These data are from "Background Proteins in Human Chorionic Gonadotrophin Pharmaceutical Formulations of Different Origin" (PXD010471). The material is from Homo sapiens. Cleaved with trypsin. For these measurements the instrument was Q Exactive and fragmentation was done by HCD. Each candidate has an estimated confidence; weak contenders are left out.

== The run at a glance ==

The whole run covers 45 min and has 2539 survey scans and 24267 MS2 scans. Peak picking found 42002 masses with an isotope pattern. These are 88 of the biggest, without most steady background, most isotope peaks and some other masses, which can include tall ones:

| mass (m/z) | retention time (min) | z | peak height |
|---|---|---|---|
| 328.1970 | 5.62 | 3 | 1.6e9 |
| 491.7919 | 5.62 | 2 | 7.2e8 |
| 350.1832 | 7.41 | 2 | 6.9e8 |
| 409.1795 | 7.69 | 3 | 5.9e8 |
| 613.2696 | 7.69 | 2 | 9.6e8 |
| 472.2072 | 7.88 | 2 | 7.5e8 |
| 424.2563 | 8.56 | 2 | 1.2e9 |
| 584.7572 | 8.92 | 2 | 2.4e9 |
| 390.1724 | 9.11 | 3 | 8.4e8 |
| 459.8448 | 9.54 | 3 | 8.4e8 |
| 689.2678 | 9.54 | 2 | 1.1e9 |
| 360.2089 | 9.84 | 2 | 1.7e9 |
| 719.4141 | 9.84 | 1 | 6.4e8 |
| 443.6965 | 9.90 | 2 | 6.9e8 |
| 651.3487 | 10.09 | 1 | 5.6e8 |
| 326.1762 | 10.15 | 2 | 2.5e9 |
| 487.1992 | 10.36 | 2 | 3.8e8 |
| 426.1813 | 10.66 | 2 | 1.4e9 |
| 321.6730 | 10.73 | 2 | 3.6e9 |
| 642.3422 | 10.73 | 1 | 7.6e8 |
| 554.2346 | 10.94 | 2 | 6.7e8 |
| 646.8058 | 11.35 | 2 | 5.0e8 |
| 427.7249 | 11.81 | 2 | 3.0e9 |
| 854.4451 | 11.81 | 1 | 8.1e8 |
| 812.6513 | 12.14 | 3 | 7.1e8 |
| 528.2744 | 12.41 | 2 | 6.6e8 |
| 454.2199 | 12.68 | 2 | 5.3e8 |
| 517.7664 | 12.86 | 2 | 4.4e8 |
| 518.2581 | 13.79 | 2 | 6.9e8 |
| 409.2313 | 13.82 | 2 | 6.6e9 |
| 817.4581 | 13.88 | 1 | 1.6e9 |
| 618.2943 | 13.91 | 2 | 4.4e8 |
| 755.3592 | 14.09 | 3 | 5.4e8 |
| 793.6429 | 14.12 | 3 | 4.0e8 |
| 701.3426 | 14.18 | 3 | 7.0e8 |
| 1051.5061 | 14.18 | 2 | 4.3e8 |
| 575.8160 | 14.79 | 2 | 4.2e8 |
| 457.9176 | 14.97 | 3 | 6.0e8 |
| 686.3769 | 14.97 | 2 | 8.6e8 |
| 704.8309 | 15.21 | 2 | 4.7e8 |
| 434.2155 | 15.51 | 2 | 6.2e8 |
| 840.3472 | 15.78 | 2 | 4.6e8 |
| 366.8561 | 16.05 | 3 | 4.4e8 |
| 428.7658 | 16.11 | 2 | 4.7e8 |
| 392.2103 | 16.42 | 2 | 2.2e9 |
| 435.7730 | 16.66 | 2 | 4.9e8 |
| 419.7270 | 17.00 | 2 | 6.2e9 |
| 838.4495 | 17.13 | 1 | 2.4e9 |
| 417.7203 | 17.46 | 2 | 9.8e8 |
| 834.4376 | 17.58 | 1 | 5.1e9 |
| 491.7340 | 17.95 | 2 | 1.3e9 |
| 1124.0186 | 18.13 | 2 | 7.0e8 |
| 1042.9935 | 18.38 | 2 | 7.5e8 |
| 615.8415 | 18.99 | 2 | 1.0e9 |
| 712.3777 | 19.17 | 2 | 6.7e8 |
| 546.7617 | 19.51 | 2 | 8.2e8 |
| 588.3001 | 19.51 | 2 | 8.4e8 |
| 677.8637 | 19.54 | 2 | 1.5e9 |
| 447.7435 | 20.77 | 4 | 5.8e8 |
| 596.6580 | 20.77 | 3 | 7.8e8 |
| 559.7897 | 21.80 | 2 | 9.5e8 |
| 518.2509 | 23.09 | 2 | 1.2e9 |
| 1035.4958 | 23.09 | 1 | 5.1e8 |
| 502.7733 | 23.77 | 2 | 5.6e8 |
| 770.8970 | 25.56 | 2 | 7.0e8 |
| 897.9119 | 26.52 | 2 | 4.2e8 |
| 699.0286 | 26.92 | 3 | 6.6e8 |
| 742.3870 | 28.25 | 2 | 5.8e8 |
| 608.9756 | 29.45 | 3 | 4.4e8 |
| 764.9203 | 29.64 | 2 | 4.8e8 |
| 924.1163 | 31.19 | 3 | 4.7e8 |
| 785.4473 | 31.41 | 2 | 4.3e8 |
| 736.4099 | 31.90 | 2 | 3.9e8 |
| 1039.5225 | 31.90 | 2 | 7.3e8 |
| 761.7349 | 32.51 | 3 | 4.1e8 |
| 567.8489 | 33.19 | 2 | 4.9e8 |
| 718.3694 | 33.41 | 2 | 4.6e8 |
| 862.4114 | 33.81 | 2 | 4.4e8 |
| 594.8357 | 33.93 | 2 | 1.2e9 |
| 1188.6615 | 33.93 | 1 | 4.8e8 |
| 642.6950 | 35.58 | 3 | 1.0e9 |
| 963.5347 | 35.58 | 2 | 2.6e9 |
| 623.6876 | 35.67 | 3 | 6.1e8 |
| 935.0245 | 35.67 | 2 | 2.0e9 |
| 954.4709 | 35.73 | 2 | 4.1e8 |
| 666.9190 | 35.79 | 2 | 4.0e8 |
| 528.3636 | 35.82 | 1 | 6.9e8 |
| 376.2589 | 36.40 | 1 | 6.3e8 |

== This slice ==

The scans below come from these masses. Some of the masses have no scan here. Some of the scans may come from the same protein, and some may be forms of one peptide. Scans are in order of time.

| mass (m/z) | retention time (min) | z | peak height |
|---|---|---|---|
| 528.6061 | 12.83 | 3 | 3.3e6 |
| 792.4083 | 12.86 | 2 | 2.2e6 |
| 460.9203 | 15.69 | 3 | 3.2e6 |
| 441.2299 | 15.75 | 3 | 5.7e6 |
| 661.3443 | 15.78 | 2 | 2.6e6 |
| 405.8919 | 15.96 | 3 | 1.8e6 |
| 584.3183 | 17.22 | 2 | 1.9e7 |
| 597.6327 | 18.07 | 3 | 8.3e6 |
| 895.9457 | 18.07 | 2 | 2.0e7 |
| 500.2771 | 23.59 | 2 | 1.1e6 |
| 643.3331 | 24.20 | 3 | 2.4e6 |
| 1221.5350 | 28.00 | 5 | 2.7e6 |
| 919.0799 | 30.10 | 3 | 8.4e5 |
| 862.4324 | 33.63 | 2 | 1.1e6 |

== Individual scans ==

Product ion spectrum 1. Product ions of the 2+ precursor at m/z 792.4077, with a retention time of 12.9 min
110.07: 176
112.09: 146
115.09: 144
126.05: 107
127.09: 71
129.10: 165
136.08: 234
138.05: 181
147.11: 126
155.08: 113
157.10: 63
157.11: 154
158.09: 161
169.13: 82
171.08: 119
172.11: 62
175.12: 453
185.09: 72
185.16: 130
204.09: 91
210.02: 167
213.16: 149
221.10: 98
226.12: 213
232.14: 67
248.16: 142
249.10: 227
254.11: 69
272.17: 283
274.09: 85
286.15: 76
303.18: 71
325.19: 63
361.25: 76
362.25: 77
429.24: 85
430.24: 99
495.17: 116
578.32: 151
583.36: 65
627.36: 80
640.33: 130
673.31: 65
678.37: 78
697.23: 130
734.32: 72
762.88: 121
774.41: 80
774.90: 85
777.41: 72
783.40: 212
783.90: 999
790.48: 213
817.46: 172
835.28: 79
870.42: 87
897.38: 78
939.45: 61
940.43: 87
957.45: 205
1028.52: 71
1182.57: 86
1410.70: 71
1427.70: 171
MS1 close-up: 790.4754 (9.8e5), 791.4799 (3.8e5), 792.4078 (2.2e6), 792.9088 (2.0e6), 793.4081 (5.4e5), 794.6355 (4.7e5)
Fragment ions: 175.12 is y1, 232.14 is y2, 303.18 is y3, 627.36 is y6, 1028.52 is y10, 1427.70 is y14, 870.42 is b8, 957.45 is b9, 1182.57 is b11, 157.11 is y1-H2O, 158.09 is y1-NH3, 286.15 is y3-NH3, 939.45 is b9-H2O, 940.43 is b9-NH3, 783.40 is precursor-H2O^2, 783.90 is precursor-NH3^2, 325.19 is int. PQV, 112.09 is Imm-R-NH3
Candidate: RPSSQGWASPQVAGR
Match confidence: 0.99
Other contenders: none
From: ADAMTS-like protein 4 (ADAMTSL4, Q6UY14)

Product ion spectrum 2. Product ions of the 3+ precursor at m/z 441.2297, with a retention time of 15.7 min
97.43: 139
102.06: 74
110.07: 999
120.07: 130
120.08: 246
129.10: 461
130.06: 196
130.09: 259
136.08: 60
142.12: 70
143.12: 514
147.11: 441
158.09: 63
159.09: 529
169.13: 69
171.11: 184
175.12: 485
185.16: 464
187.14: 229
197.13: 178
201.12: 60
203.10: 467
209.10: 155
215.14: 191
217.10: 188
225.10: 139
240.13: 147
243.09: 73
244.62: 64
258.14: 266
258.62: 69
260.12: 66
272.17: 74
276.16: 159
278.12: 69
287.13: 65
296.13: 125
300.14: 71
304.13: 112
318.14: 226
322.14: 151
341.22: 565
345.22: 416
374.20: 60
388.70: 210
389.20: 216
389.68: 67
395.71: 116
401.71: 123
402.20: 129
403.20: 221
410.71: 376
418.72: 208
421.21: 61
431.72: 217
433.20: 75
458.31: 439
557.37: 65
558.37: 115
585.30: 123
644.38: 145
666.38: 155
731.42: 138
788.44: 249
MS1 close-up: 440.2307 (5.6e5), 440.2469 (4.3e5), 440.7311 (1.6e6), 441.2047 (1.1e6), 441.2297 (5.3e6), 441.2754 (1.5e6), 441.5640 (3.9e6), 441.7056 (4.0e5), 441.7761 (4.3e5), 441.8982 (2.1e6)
Fragment ions: 175.12 is y1, 345.22 is y3, 458.31 is y4, 644.38 is y5, 731.42 is y6, 788.44 is y7, 209.10 is b2, 296.13 is b3, 433.20 is b4, 217.10 is b4^2, 158.09 is y1-NH3, 278.12 is b3-H2O, 258.62 is b5-H2O^2, 287.13 is b6-H2O^2, 110.07 is Imm-H, 159.09 is Imm-W
Candidate: HASHTGSWIGLR
Match confidence: 0.99
Other contenders: none
From: Low affinity immunoglobulin epsilon Fc receptor (FCER2, P06734)

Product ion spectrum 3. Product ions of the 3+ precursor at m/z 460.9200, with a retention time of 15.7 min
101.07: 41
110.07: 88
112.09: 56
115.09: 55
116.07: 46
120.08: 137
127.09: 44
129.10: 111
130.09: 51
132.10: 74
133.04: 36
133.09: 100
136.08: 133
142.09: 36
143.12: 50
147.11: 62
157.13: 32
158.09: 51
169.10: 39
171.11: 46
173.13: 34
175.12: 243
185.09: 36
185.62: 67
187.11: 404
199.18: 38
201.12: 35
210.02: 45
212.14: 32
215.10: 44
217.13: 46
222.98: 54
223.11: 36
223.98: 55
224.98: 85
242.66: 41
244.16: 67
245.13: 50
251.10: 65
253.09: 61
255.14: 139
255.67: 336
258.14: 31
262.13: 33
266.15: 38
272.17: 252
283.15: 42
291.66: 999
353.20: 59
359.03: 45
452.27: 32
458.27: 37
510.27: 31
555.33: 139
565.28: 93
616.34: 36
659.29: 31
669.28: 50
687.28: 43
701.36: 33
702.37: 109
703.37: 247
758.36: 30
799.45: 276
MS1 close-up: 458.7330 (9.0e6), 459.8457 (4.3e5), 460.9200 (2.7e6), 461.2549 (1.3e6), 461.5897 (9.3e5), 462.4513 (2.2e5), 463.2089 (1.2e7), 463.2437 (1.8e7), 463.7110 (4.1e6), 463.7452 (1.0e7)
Fragment ions: 175.12 is y1, 272.17 is y2, 458.27 is y4, 555.33 is y5, 799.45 is y7, 185.62 is b3^2, 291.66 is b5^2, 158.09 is y1-NH3, 255.14 is y2-NH3, 353.20 is b3-NH3, 565.28 is b5-NH3, 283.15 is b5-NH3^2, 169.10 is int. SV-H2O, 185.09 is int. PS, 187.11 is int. SV, 217.13 is int. PF-CO, 245.13 is int. PF, 112.09 is Imm-R-NH3, 120.08 is Imm-F
Candidate: GRRPDPFPSVPR
Match confidence: 0.99
Other contenders: none
From: ADAMTS-like protein 4 (ADAMTSL4, Q6UY14)

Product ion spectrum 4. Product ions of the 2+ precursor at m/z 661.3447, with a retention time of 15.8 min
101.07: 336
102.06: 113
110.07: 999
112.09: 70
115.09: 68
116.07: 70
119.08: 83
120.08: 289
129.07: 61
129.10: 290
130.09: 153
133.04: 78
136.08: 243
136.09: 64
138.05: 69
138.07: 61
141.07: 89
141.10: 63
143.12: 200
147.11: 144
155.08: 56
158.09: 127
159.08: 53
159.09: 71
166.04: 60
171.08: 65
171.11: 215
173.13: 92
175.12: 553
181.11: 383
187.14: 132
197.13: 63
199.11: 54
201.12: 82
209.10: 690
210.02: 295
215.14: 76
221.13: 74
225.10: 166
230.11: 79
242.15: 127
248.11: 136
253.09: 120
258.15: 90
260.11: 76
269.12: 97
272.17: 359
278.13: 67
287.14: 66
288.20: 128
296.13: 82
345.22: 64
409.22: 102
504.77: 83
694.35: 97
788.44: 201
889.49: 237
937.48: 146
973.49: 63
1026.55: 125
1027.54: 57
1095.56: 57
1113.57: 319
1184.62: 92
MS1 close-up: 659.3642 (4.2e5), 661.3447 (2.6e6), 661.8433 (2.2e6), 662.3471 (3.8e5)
The same neutral mass as scan 2, at another charge and at about the same time. Recurring here: that scan's b2, b3, y1, y3 and y7.
Fragment ions: 175.12 is y1, 288.20 is y2, 345.22 is y3, 788.44 is y7, 889.49 is y8, 1026.55 is y9, 1113.57 is y10, 1184.62 is y11, 209.10 is b2, 296.13 is b3, 158.09 is y1-NH3, 504.77 is y9-H2O^2, 1095.56 is y10-H2O, 278.13 is b3-H2O, 181.11 is a2, 141.07 is int. AS-H2O, 143.12 is int. IG-CO, 159.08 is int. AS, 171.11 is int. IG, 225.10 is int. SH, 110.07 is Imm-H, 112.09 is Imm-R-NH3, 159.09 is Imm-W
Candidate: HASHTGSWIGLR
Match confidence: 0.99
Other contenders: none
From: Low affinity immunoglobulin epsilon Fc receptor (FCER2, P06734)

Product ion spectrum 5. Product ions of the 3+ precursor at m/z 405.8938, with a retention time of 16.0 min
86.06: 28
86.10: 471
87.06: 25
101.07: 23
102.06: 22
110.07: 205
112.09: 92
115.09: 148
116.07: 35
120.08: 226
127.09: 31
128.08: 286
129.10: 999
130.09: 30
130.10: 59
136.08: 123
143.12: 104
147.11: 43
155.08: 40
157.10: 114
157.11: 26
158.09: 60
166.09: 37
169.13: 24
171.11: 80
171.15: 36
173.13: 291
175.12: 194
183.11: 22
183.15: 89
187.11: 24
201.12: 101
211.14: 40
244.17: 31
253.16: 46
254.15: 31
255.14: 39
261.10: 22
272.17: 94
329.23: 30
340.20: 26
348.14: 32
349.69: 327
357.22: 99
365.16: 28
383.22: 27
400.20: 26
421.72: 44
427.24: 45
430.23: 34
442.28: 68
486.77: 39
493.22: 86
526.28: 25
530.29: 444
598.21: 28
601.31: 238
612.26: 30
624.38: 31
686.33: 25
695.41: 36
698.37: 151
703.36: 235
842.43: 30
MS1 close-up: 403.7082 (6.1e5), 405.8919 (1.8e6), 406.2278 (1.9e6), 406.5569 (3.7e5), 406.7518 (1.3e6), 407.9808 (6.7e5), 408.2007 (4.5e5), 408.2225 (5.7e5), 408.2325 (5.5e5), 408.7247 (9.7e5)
Fragment ions: 175.12 is y1, 365.16 is y3, 493.22 is y5, 703.36 is y7, 430.23 is y8^2, 486.77 is y9^2, 530.29 is y10^2, 157.10 is b2, 157.11 is y1-H2O, 158.09 is y1-NH3, 261.10 is y2-NH3, 348.14 is y3-NH3, 686.33 is y7-NH3, 842.43 is y8-NH3, 421.72 is y8-NH3^2, 129.10 is a2, 143.12 is int. IG-CO, 171.11 is int. IG, 173.13 is int. SL-CO, 183.11 is int. SL-H2O, 183.15 is int. PI-CO, 187.11 is int. VS, 201.12 is int. SL, 211.14 is int. PI, 357.22 is int. SLR, 86.10 is Imm-L/I, 112.09 is Imm-R-NH3
Candidate: GVSLRPIGASCR
Match confidence: 0.99
Other contenders: none
From: Liver-expressed antimicrobial peptide 2 (LEAP2, Q969E1)

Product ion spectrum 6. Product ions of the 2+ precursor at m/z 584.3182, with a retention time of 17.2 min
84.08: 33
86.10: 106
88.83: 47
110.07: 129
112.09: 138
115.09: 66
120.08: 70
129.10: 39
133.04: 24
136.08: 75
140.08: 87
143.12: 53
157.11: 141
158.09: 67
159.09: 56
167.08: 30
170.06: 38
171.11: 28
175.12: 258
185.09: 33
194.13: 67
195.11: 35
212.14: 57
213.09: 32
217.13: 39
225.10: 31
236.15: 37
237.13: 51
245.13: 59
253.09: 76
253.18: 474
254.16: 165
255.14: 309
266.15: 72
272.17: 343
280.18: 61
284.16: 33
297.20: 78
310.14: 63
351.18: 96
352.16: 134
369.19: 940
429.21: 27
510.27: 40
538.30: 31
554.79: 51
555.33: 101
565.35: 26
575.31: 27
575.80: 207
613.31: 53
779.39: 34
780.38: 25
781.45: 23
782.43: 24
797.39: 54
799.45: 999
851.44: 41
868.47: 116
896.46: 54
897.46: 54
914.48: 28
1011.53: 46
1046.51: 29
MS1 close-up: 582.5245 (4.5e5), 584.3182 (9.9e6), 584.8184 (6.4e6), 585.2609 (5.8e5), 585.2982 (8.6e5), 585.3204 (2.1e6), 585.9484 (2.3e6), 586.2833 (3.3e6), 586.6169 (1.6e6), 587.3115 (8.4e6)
Relative to scan 3, the neutral mass is about 213.12 Da lighter. Recurring here: that scan's y1, y2, y5 and y7.
Fragment ions: 175.12 is y1, 272.17 is y2, 555.33 is y5, 799.45 is y7, 914.48 is y8, 1011.53 is y9, 254.16 is b2, 369.19 is b3, 613.31 is b5, 797.39 is b7, 896.46 is b8, 157.11 is y1-H2O, 158.09 is y1-NH3, 255.14 is y2-NH3, 538.30 is y5-NH3, 781.45 is y7-H2O, 782.43 is y7-NH3, 897.46 is y8-NH3, 236.15 is b2-H2O, 237.13 is b2-NH3, 351.18 is b3-H2O, 352.16 is b3-NH3, 779.39 is b7-H2O, 780.38 is b7-NH3, 868.47 is a8, 575.31 is precursor-H2O^2, 575.80 is precursor-NH3^2, 167.08 is int. PS-H2O, 185.09 is int. PS, 213.09 is int. PD, 217.13 is int. PF-CO, 245.13 is int. PF, 266.15 is int. PSV-H2O, 284.16 is int. PSV, 310.14 is int. PDP, 112.09 is Imm-R-NH3, 120.08 is Imm-F
Candidate: RPDPFPSVPR
Match confidence: 0.99
Other contenders: none
From: ADAMTS-like protein 4 (ADAMTSL4, Q6UY14)

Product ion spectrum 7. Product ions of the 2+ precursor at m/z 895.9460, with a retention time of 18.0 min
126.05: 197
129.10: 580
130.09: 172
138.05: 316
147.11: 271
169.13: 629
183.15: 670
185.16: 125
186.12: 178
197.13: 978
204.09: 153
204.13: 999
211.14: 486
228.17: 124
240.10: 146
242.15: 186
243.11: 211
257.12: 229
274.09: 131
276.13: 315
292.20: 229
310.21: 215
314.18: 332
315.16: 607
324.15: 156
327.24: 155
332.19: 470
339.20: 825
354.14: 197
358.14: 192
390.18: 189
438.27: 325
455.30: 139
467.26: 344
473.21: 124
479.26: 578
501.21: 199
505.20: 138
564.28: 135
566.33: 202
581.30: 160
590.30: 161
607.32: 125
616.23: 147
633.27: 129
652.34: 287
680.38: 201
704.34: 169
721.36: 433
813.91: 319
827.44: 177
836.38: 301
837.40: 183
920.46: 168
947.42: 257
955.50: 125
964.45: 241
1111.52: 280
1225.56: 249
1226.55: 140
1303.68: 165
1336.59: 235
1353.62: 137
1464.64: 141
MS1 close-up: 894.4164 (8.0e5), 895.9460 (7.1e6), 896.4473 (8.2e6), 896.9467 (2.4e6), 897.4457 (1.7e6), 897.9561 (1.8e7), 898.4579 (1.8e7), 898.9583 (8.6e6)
Fragment ions: 147.11 is y1, 204.13 is y2, 332.19 is y3, 479.26 is y4, 607.32 is y5, 721.36 is y6, 836.38 is y7, 964.45 is y8, 1111.52 is y9, 1225.56 is y10, 1353.62 is y11, 197.13 is b2, 310.21 is b3, 438.27 is b4, 566.33 is b5, 680.38 is b6, 827.44 is b7, 955.50 is b8, 129.10 is y1-H2O, 130.09 is y1-NH3, 186.12 is y2-H2O, 314.18 is y3-H2O, 315.16 is y3-NH3, 590.30 is y5-NH3, 704.34 is y6-NH3, 947.42 is y8-NH3, 1336.59 is y11-NH3, 1464.64 is y12-NH3, 837.40 is y14-H2O^2, 292.20 is b3-H2O, 169.13 is a2, 183.15 is int. PL-CO, 211.14 is int. PL, 242.15 is int. LQ, 243.11 is int. QN, 257.12 is int. QQ, 276.13 is int. FQ, 339.20 is int. PLQ, 358.14 is int. QDN, 390.18 is int. QNF, 467.26 is int. PLQQ, 505.20 is int. NFQD, 581.30 is int. PLQQN
Candidate: VPLQQNFQDNQFQGK
Match confidence: 0.99
Other contenders: none
From: Neutrophil gelatinase-associated lipocalin (LCN2, P80188)

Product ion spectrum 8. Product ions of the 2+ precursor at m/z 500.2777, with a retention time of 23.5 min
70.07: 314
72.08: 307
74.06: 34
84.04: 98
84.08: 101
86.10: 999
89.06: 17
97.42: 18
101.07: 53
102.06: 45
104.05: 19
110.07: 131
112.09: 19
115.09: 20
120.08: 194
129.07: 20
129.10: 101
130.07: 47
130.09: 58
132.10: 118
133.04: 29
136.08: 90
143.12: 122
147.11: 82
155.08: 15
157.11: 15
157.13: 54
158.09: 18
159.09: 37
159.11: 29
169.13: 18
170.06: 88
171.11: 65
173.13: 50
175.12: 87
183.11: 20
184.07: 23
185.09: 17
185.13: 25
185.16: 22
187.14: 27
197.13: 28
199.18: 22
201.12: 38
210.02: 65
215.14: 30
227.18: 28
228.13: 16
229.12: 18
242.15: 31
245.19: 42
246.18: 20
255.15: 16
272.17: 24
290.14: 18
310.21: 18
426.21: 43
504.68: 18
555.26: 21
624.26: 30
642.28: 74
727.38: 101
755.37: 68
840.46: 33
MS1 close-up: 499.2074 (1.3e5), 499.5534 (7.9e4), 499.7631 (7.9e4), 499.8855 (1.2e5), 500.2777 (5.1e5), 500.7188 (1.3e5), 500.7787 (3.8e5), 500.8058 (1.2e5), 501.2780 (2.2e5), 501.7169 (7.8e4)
Fragment ions: 132.10 is y1, 245.19 is y2, 426.21 is b4, 555.26 is b5, 642.28 is b6, 755.37 is b7, 227.18 is y2-H2O, 624.26 is b6-H2O, 727.38 is a7, 70.07 is Imm-P, 84.04 is Imm-E-H2O, 86.10 is Imm-L/I, 102.06 is Imm-E, 112.09 is Imm-R-NH3
Candidate: RGPDESLLI
Match confidence: 0.75
Other contenders: something else (confidence 0.25)
From: CMRF35-like molecule 9 (CD300LG, Q6UXG3), if the peptide is right

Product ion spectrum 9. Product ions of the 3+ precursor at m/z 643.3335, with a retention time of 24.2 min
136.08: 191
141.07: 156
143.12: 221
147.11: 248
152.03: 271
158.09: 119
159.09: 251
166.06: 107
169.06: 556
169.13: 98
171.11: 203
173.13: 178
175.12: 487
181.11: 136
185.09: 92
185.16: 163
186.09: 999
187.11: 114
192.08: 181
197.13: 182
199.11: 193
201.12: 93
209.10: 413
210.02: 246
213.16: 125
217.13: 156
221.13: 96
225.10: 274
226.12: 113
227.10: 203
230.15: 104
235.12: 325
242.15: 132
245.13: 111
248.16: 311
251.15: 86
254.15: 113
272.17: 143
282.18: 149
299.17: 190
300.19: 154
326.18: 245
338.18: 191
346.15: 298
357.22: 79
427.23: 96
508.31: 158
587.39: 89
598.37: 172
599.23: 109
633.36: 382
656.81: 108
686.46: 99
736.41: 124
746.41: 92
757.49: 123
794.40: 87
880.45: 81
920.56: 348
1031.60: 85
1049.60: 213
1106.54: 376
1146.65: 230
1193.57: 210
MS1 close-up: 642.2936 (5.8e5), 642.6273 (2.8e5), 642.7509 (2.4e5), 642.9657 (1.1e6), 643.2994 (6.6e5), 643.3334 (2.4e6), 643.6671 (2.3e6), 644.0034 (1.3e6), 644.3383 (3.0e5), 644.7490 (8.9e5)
Fragment ions: 147.11 is y1, 248.16 is y2, 508.31 is y4, 880.45 is y7, 1106.54 is y9, 1193.57 is y10, 186.09 is b2, 299.17 is b3, 230.15 is y2-H2O, 656.81 is y11-H2O^2, 169.06 is b2-NH3, 158.09 is a2, 282.18 is int. LVS-H2O, 300.19 is int. LVS, 338.18 is int. SIH, 599.23 is int. PEEQD
Candidate: GQLVSIHSPEEQDFLTK
Match confidence: 0.99
Other contenders: none
From: Low affinity immunoglobulin epsilon Fc receptor (FCER2, P06734)

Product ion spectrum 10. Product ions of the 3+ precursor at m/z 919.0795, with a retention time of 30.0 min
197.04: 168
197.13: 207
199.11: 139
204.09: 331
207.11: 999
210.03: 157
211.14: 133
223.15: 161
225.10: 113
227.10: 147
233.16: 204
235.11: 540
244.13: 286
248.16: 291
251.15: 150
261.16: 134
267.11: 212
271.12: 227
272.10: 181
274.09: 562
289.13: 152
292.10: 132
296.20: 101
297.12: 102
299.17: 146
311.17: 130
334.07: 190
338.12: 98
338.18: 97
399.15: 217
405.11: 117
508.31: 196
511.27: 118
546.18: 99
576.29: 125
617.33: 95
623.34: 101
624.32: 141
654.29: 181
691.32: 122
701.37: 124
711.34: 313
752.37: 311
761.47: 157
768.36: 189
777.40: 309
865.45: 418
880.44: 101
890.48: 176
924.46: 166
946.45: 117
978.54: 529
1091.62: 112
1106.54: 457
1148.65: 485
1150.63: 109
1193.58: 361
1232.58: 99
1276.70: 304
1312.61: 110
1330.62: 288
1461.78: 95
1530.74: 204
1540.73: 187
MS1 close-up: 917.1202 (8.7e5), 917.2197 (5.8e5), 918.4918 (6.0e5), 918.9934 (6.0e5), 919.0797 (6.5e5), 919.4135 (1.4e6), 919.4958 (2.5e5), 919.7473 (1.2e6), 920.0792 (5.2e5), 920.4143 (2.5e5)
Compared with scan 9, this peptide measures about 827.24 Da heavier. Recurring here: that scan's y2, y4, y7, y9 and y10.
Fragment ions: 248.16 is y2, 508.31 is y4, 623.34 is y5, 880.44 is y7, 1106.54 is y9, 1193.58 is y10, 1330.62 is y11, 1530.74 is y13, 235.11 is b2, 338.12 is b3, 1312.61 is y11-H2O, 207.11 is a2, 299.17 is int. GQL, 334.07 is int. CDD, 338.18 is int. SIH, 405.11 is int. ACDD
Candidate: YACDDMEGQLVSIHSPEEQDFLTK
Match confidence: 0.90
Other contenders: none
From: Low affinity immunoglobulin epsilon Fc receptor (FCER2, P06734)

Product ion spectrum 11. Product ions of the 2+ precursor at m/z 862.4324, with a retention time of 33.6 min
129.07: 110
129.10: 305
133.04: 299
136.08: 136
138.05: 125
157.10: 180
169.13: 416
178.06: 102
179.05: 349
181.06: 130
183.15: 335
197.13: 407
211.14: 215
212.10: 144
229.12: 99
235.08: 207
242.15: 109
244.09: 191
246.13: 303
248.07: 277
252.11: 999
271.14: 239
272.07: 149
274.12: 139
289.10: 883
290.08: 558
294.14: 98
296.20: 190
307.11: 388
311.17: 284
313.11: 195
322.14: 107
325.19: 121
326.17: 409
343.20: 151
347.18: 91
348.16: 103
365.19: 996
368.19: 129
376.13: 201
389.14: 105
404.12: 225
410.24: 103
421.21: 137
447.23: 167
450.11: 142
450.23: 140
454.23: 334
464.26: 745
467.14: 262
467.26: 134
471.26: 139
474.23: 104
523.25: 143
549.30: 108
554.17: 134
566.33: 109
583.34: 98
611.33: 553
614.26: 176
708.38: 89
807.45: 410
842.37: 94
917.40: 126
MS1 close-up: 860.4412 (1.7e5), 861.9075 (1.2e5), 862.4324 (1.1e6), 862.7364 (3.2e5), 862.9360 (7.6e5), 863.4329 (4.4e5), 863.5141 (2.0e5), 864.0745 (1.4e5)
Fragment ions: 917.40 is y8, 252.11 is b2, 365.19 is b3, 464.26 is b4, 611.33 is b5, 708.38 is b6, 807.45 is b7, 235.08 is b2-NH3, 347.18 is b3-H2O, 348.16 is b3-NH3, 447.23 is b4-NH3, 583.34 is a5, 326.17 is int. PID, 404.12 is int. DQC[Carbamidomethyl], 454.23 is int. PIDQ, 614.26 is int. PIDQC[Carbamidomethyl], 133.04 is Imm-C(cam)
Candidate: NHIVFPVPIDQC[Carbamidomethyl]IDG
Match confidence: 0.85
Other contenders: something else (confidence 0.15)
From: Neutrophil gelatinase-associated lipocalin (LCN2, P80188)

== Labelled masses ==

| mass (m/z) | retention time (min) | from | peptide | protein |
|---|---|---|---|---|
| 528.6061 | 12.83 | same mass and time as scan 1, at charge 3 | RPSSQGWASPQVAGR | ADAMTSL4 |
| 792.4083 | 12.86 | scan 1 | RPSSQGWASPQVAGR | ADAMTSL4 |
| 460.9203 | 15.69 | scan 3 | GRRPDPFPSVPR | ADAMTSL4 |
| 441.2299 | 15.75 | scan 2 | HASHTGSWIGLR | FCER2 |
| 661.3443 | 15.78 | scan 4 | HASHTGSWIGLR | FCER2 |
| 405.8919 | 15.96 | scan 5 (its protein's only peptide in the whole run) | GVSLRPIGASCR | LEAP2 (rests on one peptide) |
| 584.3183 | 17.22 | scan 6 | RPDPFPSVPR | ADAMTSL4 |
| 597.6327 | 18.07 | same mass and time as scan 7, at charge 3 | VPLQQNFQDNQFQGK | LCN2 |
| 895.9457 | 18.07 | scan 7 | VPLQQNFQDNQFQGK | LCN2 |
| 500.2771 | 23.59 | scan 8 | RGPDESLLI (uncertain) | CD300LG, if the peptide is right |
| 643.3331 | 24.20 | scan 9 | GQLVSIHSPEEQDFLTK | FCER2 |
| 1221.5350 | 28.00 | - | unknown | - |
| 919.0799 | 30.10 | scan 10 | YACDDMEGQLVSIHSPEEQDFLTK | FCER2 |
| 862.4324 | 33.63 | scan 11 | NHIVFPVPIDQC[Carbamidomethyl]IDG | LCN2 |

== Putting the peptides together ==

- Scans 1, 3 and 6: 3 peptides of ADAMTS-like protein 4 (ADAMTSL4, Q6UY14). These scans cover residues 283-307 of its 1074 residues.
- Scans 2, 4, 9 and 10: 3 peptides of Low affinity immunoglobulin epsilon Fc receptor (FCER2, P06734). These scans cover residues 189-224 of its 321 residues.
- Scans 7 and 11: 2 peptides of Neutrophil gelatinase-associated lipocalin (LCN2, P80188). These scans cover residues 36-50 and 184-198 of its 198 residues.